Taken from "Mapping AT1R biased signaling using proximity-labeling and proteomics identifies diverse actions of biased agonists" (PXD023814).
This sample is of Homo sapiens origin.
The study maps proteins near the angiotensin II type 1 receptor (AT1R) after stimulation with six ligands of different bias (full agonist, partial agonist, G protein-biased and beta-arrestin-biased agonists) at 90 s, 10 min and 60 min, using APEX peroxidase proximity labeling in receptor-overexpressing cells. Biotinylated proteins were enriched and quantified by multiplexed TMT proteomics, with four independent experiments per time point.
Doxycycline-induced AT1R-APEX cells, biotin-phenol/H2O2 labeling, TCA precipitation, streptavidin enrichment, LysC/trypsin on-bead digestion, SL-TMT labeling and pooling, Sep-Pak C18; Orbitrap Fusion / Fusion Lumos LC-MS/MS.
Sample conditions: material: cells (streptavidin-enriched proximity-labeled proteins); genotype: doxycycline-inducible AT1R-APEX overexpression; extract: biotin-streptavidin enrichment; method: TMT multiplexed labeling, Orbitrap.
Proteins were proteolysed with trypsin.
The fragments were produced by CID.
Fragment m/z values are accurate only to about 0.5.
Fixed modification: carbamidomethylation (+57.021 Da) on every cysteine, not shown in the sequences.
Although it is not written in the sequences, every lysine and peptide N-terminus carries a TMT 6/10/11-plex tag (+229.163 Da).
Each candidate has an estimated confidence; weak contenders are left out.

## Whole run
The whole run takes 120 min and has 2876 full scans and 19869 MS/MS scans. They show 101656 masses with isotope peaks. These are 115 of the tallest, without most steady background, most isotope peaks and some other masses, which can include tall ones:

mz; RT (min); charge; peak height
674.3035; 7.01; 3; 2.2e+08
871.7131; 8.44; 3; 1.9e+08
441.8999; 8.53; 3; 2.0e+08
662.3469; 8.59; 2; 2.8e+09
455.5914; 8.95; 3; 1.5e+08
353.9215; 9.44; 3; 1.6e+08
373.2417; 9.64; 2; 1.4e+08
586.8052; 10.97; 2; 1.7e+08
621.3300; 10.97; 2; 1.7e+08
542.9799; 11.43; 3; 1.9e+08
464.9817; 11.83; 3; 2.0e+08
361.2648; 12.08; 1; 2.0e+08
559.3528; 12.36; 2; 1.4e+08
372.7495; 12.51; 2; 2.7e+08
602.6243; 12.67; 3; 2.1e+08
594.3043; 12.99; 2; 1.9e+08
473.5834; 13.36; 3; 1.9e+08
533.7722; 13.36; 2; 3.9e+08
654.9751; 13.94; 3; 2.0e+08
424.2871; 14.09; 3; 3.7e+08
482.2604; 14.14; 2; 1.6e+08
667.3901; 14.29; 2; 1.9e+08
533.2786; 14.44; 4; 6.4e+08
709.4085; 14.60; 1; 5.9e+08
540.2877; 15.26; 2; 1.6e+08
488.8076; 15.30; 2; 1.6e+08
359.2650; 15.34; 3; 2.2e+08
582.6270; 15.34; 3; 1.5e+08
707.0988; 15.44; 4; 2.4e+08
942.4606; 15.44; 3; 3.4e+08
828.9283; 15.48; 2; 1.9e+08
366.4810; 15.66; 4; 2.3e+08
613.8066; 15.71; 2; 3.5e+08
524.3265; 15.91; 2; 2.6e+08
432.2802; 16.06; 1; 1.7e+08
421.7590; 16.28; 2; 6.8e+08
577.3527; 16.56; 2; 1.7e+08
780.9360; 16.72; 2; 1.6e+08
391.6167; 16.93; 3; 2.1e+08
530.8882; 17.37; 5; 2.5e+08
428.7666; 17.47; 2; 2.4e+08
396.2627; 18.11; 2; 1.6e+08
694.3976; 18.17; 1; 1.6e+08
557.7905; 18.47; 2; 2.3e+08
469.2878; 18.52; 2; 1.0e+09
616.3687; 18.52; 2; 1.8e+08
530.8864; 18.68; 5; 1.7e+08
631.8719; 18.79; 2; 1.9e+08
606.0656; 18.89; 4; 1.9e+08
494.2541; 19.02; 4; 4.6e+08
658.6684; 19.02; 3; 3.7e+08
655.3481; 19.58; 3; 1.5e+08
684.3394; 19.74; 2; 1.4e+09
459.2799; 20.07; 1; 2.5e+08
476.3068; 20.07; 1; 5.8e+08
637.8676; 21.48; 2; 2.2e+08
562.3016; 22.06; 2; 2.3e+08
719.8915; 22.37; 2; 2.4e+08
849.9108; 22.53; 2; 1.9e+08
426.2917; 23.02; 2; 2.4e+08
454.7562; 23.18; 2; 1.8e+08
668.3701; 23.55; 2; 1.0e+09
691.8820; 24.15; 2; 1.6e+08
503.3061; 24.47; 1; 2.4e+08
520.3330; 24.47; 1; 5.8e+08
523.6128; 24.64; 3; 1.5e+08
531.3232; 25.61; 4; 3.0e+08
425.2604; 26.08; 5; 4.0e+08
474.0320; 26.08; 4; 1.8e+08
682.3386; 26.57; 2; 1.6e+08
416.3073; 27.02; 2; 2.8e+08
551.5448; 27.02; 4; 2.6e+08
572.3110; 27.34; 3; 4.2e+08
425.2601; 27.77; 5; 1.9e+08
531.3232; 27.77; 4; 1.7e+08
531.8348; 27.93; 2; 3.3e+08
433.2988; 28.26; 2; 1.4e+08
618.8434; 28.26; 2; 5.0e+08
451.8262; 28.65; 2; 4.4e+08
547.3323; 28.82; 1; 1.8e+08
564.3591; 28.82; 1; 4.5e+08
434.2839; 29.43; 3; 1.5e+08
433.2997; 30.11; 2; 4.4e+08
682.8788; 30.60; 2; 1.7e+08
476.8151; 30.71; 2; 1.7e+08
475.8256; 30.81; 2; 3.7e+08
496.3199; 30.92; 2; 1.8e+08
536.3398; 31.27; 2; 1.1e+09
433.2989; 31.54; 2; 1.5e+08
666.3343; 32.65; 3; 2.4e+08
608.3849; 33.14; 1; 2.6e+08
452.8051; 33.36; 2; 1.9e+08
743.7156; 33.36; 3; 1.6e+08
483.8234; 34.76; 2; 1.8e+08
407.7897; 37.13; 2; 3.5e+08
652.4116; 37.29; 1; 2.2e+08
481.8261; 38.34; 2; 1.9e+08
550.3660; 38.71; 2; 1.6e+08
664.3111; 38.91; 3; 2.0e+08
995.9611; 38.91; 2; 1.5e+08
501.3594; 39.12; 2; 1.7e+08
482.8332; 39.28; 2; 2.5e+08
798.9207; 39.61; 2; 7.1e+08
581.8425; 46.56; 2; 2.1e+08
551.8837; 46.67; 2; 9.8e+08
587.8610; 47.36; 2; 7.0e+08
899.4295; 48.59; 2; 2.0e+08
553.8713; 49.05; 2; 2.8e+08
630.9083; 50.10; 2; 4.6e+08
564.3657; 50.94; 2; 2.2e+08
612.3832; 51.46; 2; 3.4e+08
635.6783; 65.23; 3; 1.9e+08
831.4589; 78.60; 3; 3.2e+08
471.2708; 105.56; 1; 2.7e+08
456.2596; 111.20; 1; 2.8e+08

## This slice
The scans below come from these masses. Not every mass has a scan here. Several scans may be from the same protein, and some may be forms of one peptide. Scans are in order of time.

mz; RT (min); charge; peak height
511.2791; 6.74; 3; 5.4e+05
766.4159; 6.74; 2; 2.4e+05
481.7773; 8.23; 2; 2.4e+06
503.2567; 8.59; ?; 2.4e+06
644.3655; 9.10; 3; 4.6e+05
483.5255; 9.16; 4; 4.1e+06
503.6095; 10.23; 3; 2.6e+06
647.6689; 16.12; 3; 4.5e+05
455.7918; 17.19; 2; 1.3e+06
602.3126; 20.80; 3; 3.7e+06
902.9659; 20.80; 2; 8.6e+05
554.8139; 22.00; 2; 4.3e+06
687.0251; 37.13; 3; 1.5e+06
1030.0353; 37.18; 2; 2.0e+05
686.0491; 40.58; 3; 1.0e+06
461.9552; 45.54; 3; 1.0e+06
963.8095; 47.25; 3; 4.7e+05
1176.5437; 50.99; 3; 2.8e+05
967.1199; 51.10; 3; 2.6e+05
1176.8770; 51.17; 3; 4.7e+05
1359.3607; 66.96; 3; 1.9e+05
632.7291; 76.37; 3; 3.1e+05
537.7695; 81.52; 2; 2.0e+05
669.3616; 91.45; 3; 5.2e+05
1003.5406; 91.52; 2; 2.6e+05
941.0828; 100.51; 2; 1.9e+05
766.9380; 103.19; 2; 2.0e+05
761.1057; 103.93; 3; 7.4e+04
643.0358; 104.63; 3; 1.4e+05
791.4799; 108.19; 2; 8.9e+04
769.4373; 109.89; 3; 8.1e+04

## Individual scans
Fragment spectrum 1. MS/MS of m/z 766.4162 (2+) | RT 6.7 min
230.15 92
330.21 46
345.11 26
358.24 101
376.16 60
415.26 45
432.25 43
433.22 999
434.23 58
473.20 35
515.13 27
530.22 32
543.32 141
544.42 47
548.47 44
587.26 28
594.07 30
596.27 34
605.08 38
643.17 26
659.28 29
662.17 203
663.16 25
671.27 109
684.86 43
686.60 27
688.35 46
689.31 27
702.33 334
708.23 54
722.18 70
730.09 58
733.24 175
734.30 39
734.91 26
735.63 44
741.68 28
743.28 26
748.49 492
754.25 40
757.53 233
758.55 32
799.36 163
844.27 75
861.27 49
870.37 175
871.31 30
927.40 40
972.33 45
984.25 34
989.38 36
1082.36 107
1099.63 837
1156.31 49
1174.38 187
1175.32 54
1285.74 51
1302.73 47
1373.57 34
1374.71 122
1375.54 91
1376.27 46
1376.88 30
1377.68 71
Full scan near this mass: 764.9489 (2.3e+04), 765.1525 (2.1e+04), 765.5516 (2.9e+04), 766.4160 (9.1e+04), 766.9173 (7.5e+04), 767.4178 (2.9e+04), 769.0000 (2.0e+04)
Proposed peptide: QGQQQAGGDGK
Estimated probability: 99%
Protein: a variant or close relative of Heterogeneous nuclear ribonucleoprotein U (HNRNPU, Q00839)
Ions assigned:
330.21: a1
358.24: b1 or y1-H2O
376.16: y1
433.22: y2
434.23: y2 isotope
515.13: a3
530.22: y3-H2O
543.32: b3
544.42: b3 isotope
587.26: y4-H2O
605.08: y4
643.17: a4
662.17: y5
663.16: y5 isotope
671.27: b4
733.24: y6
734.30: y6 isotope
757.53: prec-H2O++
799.36: b5
844.27: y7-NH3
861.27: y7
870.37: b6
871.31: b6 isotope
927.40: b7
972.33: y8-NH3
984.25: b8
989.38: y8
1082.36: b9-NH3
1099.63: b9
1174.38: y10
1175.32: y10 isotope

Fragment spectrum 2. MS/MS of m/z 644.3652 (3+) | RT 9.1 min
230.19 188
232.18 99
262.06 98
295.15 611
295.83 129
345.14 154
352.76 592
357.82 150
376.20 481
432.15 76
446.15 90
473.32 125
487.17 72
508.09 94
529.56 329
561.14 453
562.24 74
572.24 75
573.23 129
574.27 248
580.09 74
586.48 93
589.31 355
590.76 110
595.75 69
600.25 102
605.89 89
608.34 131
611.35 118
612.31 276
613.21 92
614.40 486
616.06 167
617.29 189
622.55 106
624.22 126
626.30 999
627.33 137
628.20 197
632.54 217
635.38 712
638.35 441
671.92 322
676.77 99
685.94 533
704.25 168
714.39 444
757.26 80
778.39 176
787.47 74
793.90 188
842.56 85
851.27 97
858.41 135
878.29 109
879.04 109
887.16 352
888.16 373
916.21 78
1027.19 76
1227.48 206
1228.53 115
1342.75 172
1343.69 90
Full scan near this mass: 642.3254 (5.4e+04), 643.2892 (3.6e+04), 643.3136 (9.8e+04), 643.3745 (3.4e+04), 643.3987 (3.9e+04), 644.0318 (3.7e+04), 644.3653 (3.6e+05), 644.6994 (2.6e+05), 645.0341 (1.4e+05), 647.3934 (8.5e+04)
Proposed peptide: DSEPKPDDGRK
Estimated probability: 99%
Protein: Kinase D-interacting substrate of 220 kDa (KIDINS220, Q9ULH0)
Ions assigned:
295.15: y3++
345.14: b1
352.76: y4++
376.20: y1
432.15: b2
508.09: b5++
529.56: y10+++
561.14: b3
562.24: b3 isotope
572.24: y3-NH3
589.31: y3
614.40: b7++
638.35: prec-H2O+++
671.92: b8++
685.94: y8++
704.25: y4
778.39: b10++
793.90: y10++
916.21: y6
1227.48: b7
1228.53: b7 isotope
1342.75: b8
1343.69: b8 isotope

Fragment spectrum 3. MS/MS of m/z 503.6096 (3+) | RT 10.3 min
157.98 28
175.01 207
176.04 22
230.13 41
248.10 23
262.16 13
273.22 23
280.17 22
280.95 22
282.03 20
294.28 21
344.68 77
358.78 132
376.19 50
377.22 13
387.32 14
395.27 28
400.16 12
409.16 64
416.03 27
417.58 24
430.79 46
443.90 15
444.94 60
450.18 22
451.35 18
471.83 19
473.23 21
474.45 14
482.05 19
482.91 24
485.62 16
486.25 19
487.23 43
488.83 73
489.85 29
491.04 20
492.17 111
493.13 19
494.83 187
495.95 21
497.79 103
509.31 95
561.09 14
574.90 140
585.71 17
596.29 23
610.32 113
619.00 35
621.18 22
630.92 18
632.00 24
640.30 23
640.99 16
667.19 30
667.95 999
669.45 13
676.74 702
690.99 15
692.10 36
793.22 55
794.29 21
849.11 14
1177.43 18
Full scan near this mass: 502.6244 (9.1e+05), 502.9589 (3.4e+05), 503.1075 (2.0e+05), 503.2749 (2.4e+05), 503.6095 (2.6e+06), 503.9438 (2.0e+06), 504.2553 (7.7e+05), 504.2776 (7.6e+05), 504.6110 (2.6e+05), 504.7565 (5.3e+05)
Proposed peptide: KETAEMADR
Estimated probability: 99%
Protein: Ras-associated and pleckstrin homology domains-containing protein 1 (RAPH1, Q70E73)
Ions assigned:
157.98: y1-NH3
175.01: y1
294.28: b1++
358.78: b2++
409.16: b3++
444.94: b4++
492.17: y4
493.13: y4 isotope
497.79: prec-H2O+++
509.31: b5++
574.90: b6++
610.32: b7++
621.18: y5
667.95: b8++
692.10: y6
793.22: y7
794.29: y7 isotope

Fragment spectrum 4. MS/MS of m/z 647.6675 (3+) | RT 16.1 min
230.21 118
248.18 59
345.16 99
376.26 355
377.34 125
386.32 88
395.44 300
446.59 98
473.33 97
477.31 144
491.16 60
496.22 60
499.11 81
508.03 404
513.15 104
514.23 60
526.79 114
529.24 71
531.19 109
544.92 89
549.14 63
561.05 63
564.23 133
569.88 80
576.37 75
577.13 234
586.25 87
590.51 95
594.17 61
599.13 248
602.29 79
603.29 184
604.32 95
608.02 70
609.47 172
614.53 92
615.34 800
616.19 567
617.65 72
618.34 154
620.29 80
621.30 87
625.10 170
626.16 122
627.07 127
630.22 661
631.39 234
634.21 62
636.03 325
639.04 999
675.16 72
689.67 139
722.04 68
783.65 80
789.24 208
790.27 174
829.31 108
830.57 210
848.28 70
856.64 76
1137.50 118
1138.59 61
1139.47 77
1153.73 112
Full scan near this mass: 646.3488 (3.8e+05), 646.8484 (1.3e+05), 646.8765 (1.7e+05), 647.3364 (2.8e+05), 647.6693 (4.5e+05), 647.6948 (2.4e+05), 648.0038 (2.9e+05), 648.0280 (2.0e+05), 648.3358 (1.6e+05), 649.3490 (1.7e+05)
Proposed peptide: YDMYSYVWDIK
Estimated probability: 98%
Protein: Protein O-GlcNAcase (OGA, O60502)
Ions assigned:
376.26: y1
377.34: y1 isotope
395.44: y4++
508.03: b2
526.79: y6++ or b6++
576.37: b7++
586.25: y3-H2O
639.04: b3
1139.47: y7

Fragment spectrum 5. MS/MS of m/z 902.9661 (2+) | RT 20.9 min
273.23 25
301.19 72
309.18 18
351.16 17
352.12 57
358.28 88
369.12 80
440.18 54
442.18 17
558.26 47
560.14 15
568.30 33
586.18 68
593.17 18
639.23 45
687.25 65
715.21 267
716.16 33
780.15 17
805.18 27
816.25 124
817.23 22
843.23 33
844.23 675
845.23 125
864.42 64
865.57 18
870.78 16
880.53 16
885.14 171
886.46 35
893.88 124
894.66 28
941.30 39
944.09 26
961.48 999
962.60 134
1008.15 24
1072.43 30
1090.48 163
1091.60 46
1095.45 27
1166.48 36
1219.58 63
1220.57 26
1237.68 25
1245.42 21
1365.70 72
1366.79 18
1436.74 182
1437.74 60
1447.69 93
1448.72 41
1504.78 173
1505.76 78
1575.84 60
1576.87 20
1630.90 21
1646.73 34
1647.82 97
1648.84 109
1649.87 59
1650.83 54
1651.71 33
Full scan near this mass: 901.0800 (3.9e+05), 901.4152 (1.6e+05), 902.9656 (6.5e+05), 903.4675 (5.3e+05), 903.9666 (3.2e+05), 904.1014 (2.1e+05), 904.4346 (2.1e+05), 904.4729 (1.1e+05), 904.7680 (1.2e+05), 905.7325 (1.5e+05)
Proposed peptide: AGPMEEPPQAQAPPR
Estimated probability: 99%
Protein: Drebrin (DBN1, Q16643)
Ions assigned:
273.23: a1
301.19: b1
351.16: y3-H2O
352.12: y3-NH3
358.28: b2
369.12: y3
440.18: y4
558.26: a4
586.18: b4
639.23: y6
687.25: a5
715.21: b5
716.16: b5 isotope
816.25: a6
844.23: b6
845.23: b6 isotope
864.42: y8
865.57: y8 isotope
893.88: prec-H2O++
941.30: b7
961.48: y9
962.60: y9 isotope
1072.43: y10-H2O
1090.48: y10
1091.60: y10 isotope
1166.48: b9
1237.68: b10
1365.70: b11
1366.79: b11 isotope
1436.74: b12
1437.74: b12 isotope
1447.69: y13
1448.72: y13 isotope
1504.78: y14
1630.90: b14

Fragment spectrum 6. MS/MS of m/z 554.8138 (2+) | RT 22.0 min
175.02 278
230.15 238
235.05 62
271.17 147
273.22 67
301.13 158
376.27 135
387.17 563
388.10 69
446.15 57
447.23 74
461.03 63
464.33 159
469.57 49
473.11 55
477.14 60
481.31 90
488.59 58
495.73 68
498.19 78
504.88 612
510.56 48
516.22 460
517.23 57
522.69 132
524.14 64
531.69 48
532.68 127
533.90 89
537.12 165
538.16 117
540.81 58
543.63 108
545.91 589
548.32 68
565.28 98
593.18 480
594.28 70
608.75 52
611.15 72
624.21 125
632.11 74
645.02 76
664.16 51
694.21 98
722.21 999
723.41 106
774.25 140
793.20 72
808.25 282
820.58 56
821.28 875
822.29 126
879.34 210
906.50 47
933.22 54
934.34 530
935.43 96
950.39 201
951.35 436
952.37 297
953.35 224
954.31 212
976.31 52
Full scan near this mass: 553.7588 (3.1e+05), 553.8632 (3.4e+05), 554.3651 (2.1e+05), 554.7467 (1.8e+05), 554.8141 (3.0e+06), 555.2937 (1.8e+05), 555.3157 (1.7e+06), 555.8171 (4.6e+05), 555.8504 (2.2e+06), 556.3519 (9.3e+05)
Proposed peptide: AYEEVIR
Estimated probability: 99%
Protein: Drebrin (DBN1, Q16643)
Ions assigned:
175.02: y1
273.22: a1
301.13: b1
387.17: y3
388.10: y3 isotope
446.15: b2-H2O
498.19: y4-H2O
516.22: y4
517.23: y4 isotope
545.91: prec-H2O++
565.28: a3
593.18: b3
594.28: b3 isotope
694.21: a4
722.21: b4
723.41: b4 isotope
808.25: y6
821.28: b5
822.29: b5 isotope
906.50: a6
934.34: b6
935.43: b6 isotope

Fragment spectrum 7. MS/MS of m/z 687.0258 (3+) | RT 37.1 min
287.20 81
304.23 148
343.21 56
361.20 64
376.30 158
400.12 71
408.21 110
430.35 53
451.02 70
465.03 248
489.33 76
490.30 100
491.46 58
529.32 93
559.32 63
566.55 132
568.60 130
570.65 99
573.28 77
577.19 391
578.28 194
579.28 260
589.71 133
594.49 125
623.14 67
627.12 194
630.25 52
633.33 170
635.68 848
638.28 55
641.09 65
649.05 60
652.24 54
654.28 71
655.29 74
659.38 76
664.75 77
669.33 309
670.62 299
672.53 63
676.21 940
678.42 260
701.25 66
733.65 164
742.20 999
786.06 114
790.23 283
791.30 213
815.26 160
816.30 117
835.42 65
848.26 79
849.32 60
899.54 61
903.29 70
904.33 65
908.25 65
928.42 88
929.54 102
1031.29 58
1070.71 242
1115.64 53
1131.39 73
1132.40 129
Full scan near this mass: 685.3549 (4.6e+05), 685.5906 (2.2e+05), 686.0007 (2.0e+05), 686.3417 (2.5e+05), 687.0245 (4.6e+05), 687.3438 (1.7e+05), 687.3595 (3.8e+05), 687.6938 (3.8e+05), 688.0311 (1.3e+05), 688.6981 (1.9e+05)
Proposed peptide: TIEQNINNLNVSEADR
Estimated probability: 99%
Protein: Condensin complex subunit 2 (NCAPH, Q15003)
Ions assigned:
287.20: b3++
361.20: y3
490.30: y4
566.55: y10++
573.28: b3
577.19: y5
578.28: y5 isotope
579.28: b8++
635.68: b9++
676.21: y6
701.25: b4
742.20: b11++
790.23: y7
815.26: b5
903.29: y8
928.42: b6
1131.39: y10

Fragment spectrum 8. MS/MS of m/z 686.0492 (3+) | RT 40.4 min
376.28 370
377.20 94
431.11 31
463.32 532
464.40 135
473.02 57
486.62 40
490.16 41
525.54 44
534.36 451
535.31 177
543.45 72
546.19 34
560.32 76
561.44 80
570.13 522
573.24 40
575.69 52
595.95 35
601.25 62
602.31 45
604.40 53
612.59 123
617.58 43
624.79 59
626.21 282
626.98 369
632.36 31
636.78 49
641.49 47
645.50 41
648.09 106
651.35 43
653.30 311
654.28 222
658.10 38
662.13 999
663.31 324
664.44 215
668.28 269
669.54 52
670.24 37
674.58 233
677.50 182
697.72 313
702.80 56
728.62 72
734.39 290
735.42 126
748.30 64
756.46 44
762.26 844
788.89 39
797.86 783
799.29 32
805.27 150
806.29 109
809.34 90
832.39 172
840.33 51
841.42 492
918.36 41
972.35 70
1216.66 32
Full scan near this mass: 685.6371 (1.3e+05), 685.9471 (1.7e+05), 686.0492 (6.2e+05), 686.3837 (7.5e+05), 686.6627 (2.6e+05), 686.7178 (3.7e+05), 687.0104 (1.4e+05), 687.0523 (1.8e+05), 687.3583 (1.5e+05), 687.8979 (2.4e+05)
Proposed peptide: ELEVHTEALAAEASK
Estimated probability: 99%
Protein: Serine/threonine-protein kinase MRCK alpha (CDC42BPA, Q5VT25)
Ions assigned:
376.28: y1
377.20: y1 isotope
463.32: y2
464.40: y2 isotope
534.36: y3
535.31: y3 isotope
570.13: b8++
573.24: a3
626.21: b9++
662.13: b10++
697.72: b11++
728.62: y12++
734.39: y5
735.42: y5 isotope
762.26: b12++
797.86: b13++
832.39: b14-H2O++ or b14-NH3++
841.42: b14++

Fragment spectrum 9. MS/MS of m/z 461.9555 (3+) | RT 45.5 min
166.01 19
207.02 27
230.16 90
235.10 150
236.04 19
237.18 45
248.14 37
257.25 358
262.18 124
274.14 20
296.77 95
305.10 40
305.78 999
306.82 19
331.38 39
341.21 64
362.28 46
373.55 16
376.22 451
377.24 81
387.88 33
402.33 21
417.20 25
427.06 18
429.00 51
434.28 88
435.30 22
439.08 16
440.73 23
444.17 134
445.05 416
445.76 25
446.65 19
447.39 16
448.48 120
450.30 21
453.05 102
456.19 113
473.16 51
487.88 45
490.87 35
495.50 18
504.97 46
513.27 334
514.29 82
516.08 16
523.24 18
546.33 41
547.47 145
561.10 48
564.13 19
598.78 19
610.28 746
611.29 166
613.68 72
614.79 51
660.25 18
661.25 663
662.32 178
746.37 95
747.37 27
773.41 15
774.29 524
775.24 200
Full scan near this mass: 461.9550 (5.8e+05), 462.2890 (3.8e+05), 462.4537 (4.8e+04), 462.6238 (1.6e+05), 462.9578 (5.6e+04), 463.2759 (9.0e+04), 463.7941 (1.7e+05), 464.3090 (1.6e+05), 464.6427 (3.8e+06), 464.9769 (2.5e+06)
Proposed peptide: FGINIPHK
Estimated probability: 99%
Protein: Protein kinase C eta type (PRKCH, P24723)
Ions assigned:
257.25: y2++
305.78: y3++
331.38: b4++
362.28: y4++
376.22: y1
387.88: b5++
434.28: b2
435.30: b2 isotope
456.19: prec-H2O+++
513.27: y2
514.29: y2 isotope
547.47: b3
610.28: y3
611.29: y3 isotope
661.25: b4
662.32: b4 isotope
774.29: b5
775.24: b5 isotope

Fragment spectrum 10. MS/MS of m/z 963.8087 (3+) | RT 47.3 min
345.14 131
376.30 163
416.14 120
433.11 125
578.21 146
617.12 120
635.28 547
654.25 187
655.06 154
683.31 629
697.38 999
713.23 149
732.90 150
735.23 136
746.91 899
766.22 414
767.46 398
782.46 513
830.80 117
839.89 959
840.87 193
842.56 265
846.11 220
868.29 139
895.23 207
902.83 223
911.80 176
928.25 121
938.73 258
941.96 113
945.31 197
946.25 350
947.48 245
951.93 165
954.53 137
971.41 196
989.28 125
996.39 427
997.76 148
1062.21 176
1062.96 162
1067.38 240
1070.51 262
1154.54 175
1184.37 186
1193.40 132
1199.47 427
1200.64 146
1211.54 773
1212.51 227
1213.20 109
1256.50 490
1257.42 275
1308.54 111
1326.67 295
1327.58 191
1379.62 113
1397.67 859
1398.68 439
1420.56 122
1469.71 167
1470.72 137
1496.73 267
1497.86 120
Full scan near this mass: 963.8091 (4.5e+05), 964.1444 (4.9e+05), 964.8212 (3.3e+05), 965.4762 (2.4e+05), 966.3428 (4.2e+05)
Proposed peptide: DAPSLEEVEGHVADGSATEMGTTK
Estimated probability: 99%
Protein: Condensin complex subunit 2 (NCAPH, Q15003)
Ions assigned:
345.14: b1
376.30: y1
416.14: b2
578.21: y3
635.28: y4
683.31: y18+++
697.38: b11++
713.23: b5
746.91: b12++
766.22: y5
782.46: b13++
830.80: b14-H2O++
839.89: b14++
842.56: b6
846.11: y15++
868.29: b15++
895.23: y6
902.83: b16-H2O++
911.80: b16++
971.41: b7
996.39: y7
997.76: b18++
1062.96: b19++
1067.38: y8
1070.51: b8
1154.54: y9
1199.47: b9
1200.64: b9 isotope
1211.54: y10
1212.51: y10 isotope
1256.50: b10
1308.54: y11-H2O
1326.67: y11
1327.58: y11 isotope
1397.67: y12
1398.68: y12 isotope
1496.73: y13
1497.86: y13 isotope

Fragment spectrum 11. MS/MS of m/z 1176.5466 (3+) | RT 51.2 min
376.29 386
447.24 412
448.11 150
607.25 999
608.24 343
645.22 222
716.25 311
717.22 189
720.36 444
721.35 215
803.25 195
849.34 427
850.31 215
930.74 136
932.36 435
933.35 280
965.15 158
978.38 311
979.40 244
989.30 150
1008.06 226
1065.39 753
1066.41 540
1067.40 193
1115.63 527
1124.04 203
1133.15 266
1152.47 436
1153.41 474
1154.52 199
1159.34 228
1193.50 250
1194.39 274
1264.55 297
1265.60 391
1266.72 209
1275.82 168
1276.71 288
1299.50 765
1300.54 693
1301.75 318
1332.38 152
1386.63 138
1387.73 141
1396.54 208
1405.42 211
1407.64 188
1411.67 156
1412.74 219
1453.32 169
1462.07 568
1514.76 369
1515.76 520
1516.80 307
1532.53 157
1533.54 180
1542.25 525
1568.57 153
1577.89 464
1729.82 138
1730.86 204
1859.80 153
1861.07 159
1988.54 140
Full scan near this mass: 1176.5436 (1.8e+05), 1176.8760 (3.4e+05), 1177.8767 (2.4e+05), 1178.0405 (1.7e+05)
Proposed peptide: EGTQASEGYFSQSQEEEFAQSEELCAK
Estimated probability: 99%
Protein: Drebrin (DBN1, Q16643)
Ions assigned:
376.29: y1
447.24: y2
448.11: y2 isotope
607.25: y3
608.24: y3 isotope
645.22: b4
716.25: b5
717.22: b5 isotope
720.36: y4
721.35: y4 isotope
803.25: b6
849.34: y5
850.31: y5 isotope
932.36: b7
933.35: b7 isotope
978.38: y6
979.40: y6 isotope
989.30: b8
1065.39: y7
1066.41: y7 isotope
1152.47: b9
1193.50: y8
1264.55: y9
1275.82: b21++
1299.50: b10
1300.54: b10 isotope
1386.63: b11
1387.73: b11 isotope
1411.67: y10
1532.53: b25-H2O++ or b25-NH3++
1729.82: b14

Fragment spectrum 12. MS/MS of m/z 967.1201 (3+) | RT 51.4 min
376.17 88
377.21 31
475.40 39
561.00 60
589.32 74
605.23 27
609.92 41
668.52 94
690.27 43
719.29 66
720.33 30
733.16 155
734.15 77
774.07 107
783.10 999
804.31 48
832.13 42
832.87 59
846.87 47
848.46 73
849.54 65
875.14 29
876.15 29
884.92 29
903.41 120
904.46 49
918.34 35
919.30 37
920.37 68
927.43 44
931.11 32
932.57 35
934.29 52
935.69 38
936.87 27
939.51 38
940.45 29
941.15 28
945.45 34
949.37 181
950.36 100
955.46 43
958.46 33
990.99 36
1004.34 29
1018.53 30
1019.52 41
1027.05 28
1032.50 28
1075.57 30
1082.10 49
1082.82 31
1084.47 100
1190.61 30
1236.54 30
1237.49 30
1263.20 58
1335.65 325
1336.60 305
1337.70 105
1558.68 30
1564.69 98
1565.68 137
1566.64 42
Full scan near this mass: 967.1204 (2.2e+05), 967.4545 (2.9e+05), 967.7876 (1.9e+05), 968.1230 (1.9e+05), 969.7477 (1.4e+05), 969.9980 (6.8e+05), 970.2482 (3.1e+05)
Proposed peptide: FLVTSATN(deam)GDVPCSDTTGIQEDADR
Estimated probability: 85%
Protein: Kinase D-interacting substrate of 220 kDa (KIDINS220, Q9ULH0)
Ions assigned:
589.32: b3
605.23: y5
668.52: b11++
690.27: b4
733.16: y6
734.15: y6 isotope
774.07: y14-H2O++
783.10: y14++
848.46: b6
903.41: y8
904.46: y8 isotope
918.34: y17++
949.37: b7
950.36: b7 isotope
1004.34: y9
1084.47: b19++
1236.54: b10
1335.65: b11
1336.60: b11 isotope
1564.69: y14

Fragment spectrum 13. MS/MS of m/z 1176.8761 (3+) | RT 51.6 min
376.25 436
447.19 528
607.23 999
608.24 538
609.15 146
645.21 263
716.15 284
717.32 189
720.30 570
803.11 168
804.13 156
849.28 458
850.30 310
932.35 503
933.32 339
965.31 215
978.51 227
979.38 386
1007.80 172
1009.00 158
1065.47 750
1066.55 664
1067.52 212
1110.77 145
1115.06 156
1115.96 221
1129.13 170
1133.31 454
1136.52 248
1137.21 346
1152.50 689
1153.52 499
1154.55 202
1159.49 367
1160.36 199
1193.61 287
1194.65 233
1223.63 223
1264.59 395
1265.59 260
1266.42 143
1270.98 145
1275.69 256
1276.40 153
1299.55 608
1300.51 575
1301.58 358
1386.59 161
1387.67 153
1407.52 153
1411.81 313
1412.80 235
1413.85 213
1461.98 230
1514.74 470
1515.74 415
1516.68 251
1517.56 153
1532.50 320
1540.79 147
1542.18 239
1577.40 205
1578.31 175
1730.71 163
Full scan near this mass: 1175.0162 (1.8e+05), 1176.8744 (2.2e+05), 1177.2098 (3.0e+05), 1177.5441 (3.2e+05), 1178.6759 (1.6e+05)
Proposed peptide: EGTQASEGYFSQSQEEEFAQSEELCAK isolated at M+1
Estimated probability: 50%
Other possibilities: EGTQ(deam)ASEGYFSQSQEEEFAQSEELCAK, probability 20%; EGTQASEGYFSQSQ(deam)EEEFAQSEELCAK, probability 10%; EGTQASEGYFSQ(deam)SQEEEFAQSEELCAK, probability 5%
Protein: Drebrin (DBN1, Q16643)
Ions assigned for the first candidate:
376.25: y1
447.19: y2
607.23: y3
645.21: b4
720.30: y4
849.28: y5
850.30: y5 isotope
932.35: b7
933.32: b7 isotope
978.51: y6
1007.80: y15++
1065.47: y7
1115.06: y17++
1152.50: b9
1153.52: b9 isotope
1193.61: y8
1194.65: y8 isotope
1264.59: y9
1265.59: y9 isotope
1275.69: b21++
1299.55: b10
1300.51: b10 isotope
1386.59: b11
1387.67: b11 isotope
1411.81: y10
1412.80: y10 isotope
1514.74: b12
1515.74: b12 isotope
1540.79: y11

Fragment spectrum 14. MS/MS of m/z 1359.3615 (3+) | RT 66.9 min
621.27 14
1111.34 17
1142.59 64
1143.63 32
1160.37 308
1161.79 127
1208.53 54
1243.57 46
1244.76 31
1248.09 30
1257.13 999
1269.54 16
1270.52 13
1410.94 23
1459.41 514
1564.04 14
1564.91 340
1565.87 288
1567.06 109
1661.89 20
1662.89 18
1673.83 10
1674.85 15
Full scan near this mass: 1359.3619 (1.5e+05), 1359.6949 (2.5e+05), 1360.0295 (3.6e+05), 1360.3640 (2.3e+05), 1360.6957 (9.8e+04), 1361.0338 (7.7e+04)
Proposed peptide: ALDEVTSSQPPPLPPPPPPAQETQEPSPILDSEETR
Estimated probability: 60%
Protein: Drebrin (DBN1, Q16643), if the peptide is right
Ions assigned:
621.27: y5
1142.59: b9-H2O
1208.53: y22++
1243.57: y11
1244.76: y11 isotope
1564.91: b13
1565.87: b13 isotope
1661.89: b14
1662.89: b14 isotope

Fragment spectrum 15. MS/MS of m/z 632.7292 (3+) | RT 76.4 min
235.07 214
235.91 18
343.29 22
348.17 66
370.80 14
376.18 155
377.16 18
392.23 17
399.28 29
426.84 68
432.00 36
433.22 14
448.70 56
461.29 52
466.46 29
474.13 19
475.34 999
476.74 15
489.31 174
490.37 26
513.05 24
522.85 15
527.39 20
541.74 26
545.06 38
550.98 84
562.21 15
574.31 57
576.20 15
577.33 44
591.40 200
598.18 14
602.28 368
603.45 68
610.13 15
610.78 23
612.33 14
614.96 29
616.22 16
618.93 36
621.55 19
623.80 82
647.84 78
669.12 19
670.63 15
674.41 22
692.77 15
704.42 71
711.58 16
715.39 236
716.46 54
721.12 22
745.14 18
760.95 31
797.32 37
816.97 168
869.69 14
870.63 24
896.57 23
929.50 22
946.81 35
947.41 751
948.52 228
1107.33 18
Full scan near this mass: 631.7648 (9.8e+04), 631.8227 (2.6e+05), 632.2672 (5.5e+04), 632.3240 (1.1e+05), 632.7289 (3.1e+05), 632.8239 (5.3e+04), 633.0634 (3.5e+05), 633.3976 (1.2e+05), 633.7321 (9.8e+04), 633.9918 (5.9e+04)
Proposed peptide: IAIFASDPHIIIK
Estimated probability: 99%
Protein: Kinase D-interacting substrate of 220 kDa (KIDINS220, Q9ULH0)
Ions assigned:
343.29: b1
376.18: y1
377.16: y1 isotope
426.84: y5++
475.34: y6++
489.31: y2
490.37: y2 isotope
527.39: b3
591.40: b9++
602.28: y3
603.45: y3 isotope
647.84: b10++
674.41: b4
704.42: b11++
715.39: y4
716.46: y4 isotope
760.95: b12++
929.50: b7-H2O
947.41: b7
948.52: b7 isotope

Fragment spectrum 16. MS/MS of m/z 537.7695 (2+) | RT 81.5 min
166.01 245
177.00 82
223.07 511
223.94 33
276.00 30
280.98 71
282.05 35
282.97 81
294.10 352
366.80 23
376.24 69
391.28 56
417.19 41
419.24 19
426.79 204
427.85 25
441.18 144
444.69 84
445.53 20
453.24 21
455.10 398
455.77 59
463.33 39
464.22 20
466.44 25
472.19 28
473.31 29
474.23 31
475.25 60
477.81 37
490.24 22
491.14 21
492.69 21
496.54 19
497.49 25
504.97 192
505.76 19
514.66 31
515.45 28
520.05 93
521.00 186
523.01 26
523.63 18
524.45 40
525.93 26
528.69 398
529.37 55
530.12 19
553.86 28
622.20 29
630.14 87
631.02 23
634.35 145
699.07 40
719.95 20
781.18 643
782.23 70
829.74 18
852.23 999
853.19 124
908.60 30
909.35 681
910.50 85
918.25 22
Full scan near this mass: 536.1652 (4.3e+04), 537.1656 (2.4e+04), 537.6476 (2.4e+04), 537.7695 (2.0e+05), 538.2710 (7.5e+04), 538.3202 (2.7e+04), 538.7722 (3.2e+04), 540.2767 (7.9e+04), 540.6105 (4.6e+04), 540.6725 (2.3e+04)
Proposed peptide: MCLFAGF
Estimated probability: 98%
Protein: Heterogeneous nuclear ribonucleoprotein U (HNRNPU, Q00839)
Ions assigned:
166.01: y1
223.07: y2
276.00: y3-H2O
294.10: y3
441.18: y4
521.00: b2
528.69: prec-H2O++
634.35: b3
781.18: b4
782.23: b4 isotope
852.23: b5
853.19: b5 isotope
909.35: b6
910.50: b6 isotope

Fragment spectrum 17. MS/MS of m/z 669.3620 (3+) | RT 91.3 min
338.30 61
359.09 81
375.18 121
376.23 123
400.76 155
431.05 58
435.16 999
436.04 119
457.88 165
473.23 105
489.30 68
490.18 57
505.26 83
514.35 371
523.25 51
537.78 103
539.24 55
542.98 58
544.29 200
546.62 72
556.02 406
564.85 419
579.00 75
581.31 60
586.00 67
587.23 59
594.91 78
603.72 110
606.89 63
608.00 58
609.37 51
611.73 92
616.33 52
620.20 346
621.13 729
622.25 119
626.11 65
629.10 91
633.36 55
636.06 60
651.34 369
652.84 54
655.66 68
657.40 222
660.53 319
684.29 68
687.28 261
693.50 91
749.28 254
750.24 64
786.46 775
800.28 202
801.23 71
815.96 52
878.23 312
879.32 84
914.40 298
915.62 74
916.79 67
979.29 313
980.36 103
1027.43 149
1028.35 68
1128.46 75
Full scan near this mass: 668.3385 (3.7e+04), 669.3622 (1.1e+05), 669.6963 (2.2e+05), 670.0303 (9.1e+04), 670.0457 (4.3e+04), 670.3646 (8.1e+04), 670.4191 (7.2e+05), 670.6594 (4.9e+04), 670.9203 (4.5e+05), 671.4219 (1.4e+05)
Proposed peptide: LASWINLTEQWPYR
Estimated probability: 99%
Protein: Kinase D-interacting substrate of 220 kDa (KIDINS220, Q9ULH0)
Ions assigned:
375.18: y5++
400.76: b5++
435.16: y3
436.04: y3 isotope
473.23: a3
505.26: b7-H2O++
514.35: b7++
537.78: y8-H2O++
546.62: y8++
564.85: b8++
603.72: y9++
620.20: b9-H2O++
621.13: y4
622.25: y4 isotope
629.10: b9++
651.34: y10-H2O++
660.53: y10++
684.29: b10-H2O++
687.28: b4
693.50: b10++
749.28: y5
750.24: y5 isotope
786.46: b11++
800.28: b5
801.23: b5 isotope
878.23: y6
879.32: y6 isotope
914.40: b6
979.29: y7
980.36: y7 isotope
1027.43: b7
1028.35: b7 isotope
1128.46: b8

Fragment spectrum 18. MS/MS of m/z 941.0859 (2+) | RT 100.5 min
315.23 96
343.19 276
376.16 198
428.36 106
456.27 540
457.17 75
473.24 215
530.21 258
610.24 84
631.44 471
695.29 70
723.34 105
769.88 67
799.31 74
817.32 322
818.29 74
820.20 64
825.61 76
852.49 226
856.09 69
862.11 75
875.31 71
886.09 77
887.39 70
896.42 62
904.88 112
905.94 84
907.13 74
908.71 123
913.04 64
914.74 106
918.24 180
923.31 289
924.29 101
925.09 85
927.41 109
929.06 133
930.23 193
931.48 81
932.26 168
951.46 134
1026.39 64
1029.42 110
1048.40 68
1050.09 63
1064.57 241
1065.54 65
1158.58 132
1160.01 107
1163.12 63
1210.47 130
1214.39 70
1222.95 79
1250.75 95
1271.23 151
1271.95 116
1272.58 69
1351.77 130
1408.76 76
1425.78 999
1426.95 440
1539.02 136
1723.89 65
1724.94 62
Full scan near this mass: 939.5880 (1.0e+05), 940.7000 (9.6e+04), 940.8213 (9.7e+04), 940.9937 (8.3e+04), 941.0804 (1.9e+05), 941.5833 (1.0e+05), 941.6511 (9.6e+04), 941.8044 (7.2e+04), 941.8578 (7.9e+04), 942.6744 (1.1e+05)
Proposed peptide: LLPGIEVLWTGPK
Estimated probability: 99%
Protein: Protein O-GlcNAcase (OGA, O60502)
Ions assigned:
315.23: a1
343.19: b1
376.16: y1
428.36: a2
456.27: b2
457.17: b2 isotope
473.24: y2
530.21: y3
610.24: b4
631.44: y4
695.29: a5
723.34: b5
769.88: y12++
799.31: y5-H2O
817.32: y5
818.29: y5 isotope
852.49: b6
932.26: prec-H2O++
951.46: b7
1029.42: y7
1064.57: b8
1065.54: b8 isotope
1158.58: y8
1250.75: b9
1351.77: b10
1425.78: y11
1426.95: y11 isotope
1539.02: y12

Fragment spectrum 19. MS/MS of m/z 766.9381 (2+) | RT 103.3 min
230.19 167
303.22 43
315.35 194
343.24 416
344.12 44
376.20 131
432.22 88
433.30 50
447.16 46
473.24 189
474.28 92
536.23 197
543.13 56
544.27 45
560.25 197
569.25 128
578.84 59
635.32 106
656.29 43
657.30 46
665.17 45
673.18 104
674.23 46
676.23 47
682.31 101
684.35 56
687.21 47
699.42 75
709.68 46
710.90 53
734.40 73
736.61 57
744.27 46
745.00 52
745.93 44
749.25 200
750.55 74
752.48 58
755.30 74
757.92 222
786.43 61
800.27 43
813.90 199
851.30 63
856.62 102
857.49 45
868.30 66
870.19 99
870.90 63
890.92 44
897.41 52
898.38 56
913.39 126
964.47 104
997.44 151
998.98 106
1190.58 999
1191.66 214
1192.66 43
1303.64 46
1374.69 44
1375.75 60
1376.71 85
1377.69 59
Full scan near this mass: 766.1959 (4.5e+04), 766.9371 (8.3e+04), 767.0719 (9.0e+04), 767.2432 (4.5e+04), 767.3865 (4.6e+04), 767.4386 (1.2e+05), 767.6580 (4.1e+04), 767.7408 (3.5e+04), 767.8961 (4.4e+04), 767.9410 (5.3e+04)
Proposed peptide: LPEIWETLFR
Estimated probability: 98%
Protein: Proteasome adapter and scaffold protein ECM29 (ECPAS, Q5VYK3)
Ions assigned:
343.24: b1
536.23: y4
569.25: b3
682.31: b4
757.92: prec-H2O++
851.30: y6
868.30: b5
964.47: y7
997.44: b6
1190.58: y9
1191.66: y9 isotope

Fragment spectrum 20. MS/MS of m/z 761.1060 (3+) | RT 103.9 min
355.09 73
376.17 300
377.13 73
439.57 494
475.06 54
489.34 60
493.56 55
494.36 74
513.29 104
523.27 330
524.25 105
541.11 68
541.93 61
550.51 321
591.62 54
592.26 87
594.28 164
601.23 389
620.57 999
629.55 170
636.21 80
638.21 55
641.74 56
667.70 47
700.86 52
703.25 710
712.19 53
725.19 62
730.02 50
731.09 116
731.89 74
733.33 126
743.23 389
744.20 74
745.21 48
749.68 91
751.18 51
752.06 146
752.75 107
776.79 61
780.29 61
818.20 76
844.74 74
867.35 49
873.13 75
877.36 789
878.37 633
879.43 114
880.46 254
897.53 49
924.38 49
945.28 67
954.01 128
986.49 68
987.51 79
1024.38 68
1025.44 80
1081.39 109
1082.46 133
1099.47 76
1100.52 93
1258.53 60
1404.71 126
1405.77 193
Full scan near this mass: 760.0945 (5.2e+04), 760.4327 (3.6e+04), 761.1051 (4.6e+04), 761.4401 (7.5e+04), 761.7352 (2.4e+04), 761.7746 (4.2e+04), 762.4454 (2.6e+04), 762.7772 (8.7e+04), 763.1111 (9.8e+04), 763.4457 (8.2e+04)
Proposed peptide: GIISGSELITGFPWAFK
Estimated probability: 99%
Protein: tRNA (32-2'-O)-methyltransferase regulator THADA (THADA, Q6YHU6)
Ions assigned:
376.17: y1
377.13: y1 isotope
513.29: b3
523.27: y2
524.25: y2 isotope
550.51: b9++
592.26: y8++ or b10-H2O++
594.28: y3
601.23: b10++
620.57: b11-H2O++
629.55: b11++
703.25: b12++
780.29: y4
877.36: y5
880.46: b15++
954.01: b16++
986.49: b8
1024.38: y6
1081.39: y7
1099.47: b9
1404.71: b12

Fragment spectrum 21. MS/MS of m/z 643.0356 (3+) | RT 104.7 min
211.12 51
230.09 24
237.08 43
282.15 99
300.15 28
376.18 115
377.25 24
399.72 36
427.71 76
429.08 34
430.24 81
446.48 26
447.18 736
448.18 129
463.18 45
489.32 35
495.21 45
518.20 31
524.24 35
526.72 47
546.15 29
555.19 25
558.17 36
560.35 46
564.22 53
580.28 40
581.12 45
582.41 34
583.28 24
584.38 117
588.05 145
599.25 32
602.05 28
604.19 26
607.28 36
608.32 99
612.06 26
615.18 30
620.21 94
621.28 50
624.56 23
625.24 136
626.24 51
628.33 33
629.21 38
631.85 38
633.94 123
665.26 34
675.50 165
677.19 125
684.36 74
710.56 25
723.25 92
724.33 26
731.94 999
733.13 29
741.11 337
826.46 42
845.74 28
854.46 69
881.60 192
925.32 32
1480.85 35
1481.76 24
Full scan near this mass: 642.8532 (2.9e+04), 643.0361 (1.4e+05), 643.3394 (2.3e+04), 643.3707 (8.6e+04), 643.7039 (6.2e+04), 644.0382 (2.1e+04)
Proposed peptide: SLPPVMAQNLSIPLAF
Estimated probability: 99%
Protein: Condensin complex subunit 2 (NCAPH, Q15003)
Ions assigned:
237.08: y2
430.24: b2
447.18: y4
448.18: y4 isotope
560.35: y5
584.38: b9++
631.85: b10-H2O++
675.50: b11-H2O++
684.36: b11++
723.25: b5
724.33: b5 isotope
731.94: b12-H2O++
741.11: b12++
854.46: b6
881.60: b15++
925.32: b7
1480.85: b12
1481.76: b12 isotope

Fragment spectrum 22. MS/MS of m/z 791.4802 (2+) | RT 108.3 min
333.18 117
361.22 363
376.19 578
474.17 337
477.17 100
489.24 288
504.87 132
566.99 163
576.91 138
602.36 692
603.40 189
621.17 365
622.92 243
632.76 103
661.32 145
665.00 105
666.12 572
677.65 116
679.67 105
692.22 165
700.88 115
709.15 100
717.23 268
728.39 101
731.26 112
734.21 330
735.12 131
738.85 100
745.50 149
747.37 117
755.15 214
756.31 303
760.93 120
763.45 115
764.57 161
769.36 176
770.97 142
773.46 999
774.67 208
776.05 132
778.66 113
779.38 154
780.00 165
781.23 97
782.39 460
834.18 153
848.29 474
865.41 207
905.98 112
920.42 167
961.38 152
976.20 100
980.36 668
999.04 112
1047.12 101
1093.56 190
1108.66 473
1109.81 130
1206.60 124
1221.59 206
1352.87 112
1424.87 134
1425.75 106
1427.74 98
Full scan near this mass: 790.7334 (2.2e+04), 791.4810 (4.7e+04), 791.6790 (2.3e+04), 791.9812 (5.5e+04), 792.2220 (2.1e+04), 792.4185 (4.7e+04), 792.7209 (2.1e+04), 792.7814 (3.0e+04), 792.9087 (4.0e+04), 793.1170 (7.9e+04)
Proposed peptide: MIFLMDLLK
Estimated probability: 99%
Protein: DNA excision repair protein ERCC-6-like (ERCC6L, Q2NKX8)
Ions assigned:
333.18: a1
361.22: b1
376.19: y1
474.17: b2
489.24: y2
602.36: y3
603.40: y3 isotope
621.17: b3
717.23: y4
734.21: b4
735.12: b4 isotope
782.39: prec-H2O++
848.29: y5
865.41: b5
961.38: y6
980.36: b6
1093.56: b7
1108.66: y7
1109.81: y7 isotope
1206.60: b8
1221.59: y8

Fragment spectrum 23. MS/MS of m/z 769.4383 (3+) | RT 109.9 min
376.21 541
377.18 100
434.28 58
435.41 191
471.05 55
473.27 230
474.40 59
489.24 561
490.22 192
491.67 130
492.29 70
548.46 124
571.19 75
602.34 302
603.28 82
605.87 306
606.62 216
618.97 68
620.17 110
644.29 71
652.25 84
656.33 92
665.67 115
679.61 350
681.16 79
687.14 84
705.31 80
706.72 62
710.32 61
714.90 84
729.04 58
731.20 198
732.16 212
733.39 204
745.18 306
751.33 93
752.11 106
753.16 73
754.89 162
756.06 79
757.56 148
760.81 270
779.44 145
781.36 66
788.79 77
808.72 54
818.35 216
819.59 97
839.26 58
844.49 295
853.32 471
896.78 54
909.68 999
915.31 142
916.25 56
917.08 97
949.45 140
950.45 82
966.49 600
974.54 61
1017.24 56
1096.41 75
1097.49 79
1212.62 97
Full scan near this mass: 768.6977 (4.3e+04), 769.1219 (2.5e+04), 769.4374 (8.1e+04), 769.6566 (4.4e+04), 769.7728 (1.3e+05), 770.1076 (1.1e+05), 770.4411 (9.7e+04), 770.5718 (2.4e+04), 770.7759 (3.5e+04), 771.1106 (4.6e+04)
Proposed peptide: NAFGLHLIDFMSEILK
Estimated probability: 99%
Protein: Condensin complex subunit 2 (NCAPH, Q15003)
Ions assigned:
376.21: y1
377.18: y1 isotope
435.41: b6++
489.24: y2
490.22: y2 isotope
491.67: b7++
548.46: b8++
602.34: y3
603.28: y3 isotope
605.87: b9++
679.61: b10++
710.32: y10-H2O++
745.18: b11++
788.79: b12++
818.35: y5
844.49: y12++
853.32: b13++
909.68: b14++
949.45: y6
950.45: y6 isotope
966.49: b15++
1096.41: y7

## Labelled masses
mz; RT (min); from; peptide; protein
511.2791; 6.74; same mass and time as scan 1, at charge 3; QGQQQAGGDGK; a variant or close relative of HNRNPU
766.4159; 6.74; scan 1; QGQQQAGGDGK; a variant or close relative of HNRNPU
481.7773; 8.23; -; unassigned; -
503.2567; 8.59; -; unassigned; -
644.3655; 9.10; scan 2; DSEPKPDDGRK; KIDINS220
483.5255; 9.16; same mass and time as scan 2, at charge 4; DSEPKPDDGRK; KIDINS220
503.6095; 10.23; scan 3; KETAEMADR; RAPH1
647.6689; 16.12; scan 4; YDMYSYVWDIK; OGA
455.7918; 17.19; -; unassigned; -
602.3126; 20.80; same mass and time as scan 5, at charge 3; AGPMEEPPQAQAPPR; DBN1
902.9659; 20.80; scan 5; AGPMEEPPQAQAPPR; DBN1
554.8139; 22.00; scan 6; AYEEVIR; DBN1
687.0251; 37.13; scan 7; TIEQNINNLNVSEADR; NCAPH
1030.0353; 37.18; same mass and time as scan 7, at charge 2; TIEQNINNLNVSEADR; NCAPH
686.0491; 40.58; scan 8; ELEVHTEALAAEASK; CDC42BPA
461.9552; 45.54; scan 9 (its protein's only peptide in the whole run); FGINIPHK; PRKCH (rests on one peptide)
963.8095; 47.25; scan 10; DAPSLEEVEGHVADGSATEMGTTK; NCAPH
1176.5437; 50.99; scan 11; EGTQASEGYFSQSQEEEFAQSEELCAK; DBN1
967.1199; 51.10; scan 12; FLVTSATN(deam)GDVPCSDTTGIQEDADR; KIDINS220
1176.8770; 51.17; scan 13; EGTQASEGYFSQSQEEEFAQSEELCAK isolated at M+1 (modification uncertain); DBN1
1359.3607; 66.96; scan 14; ALDEVTSSQPPPLPPPPPPAQETQEPSPILDSEETR (uncertain); DBN1, if the peptide is right
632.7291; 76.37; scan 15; IAIFASDPHIIIK; KIDINS220
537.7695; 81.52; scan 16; MCLFAGF; HNRNPU
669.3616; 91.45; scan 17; LASWINLTEQWPYR; KIDINS220
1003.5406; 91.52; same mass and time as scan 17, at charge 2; LASWINLTEQWPYR; KIDINS220
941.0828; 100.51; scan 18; LLPGIEVLWTGPK; OGA
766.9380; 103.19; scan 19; LPEIWETLFR; ECPAS
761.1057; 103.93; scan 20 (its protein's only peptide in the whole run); GIISGSELITGFPWAFK; THADA (rests on one peptide)
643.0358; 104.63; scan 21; SLPPVMAQNLSIPLAF; NCAPH
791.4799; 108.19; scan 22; MIFLMDLLK; ERCC6L
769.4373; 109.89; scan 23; NAFGLHLIDFMSEILK; NCAPH

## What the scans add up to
- Scans 1 and 16: 2 peptides of Heterogeneous nuclear ribonucleoprotein U (HNRNPU, Q00839) or of its close relatives.
- Scans 2, 12, 15 and 17: 4 peptides of Kinase D-interacting substrate of 220 kDa (KIDINS220, Q9ULH0). These scans cover residues 801-813, 855-879, 965-978 and 1438-1448 of its 1771 residues.
- Scans 4 and 18: 2 peptides of Protein O-GlcNAcase (OGA, O60502). These scans cover residues 241-253 and 638-648 of its 916 residues.
- Scans 5, 6, 11 and 13: 3 peptides of Drebrin (DBN1, Q16643). These scans cover residues 16-22, 398-412 and 589-615 of its 649 residues. Scan 14 may belong here too.
- Scans 7, 10, 21 and 23: 4 peptides of Condensin complex subunit 2 (NCAPH, Q15003). These scans cover residues 127-142, 186-209, 222-237 and 697-712 of its 741 residues.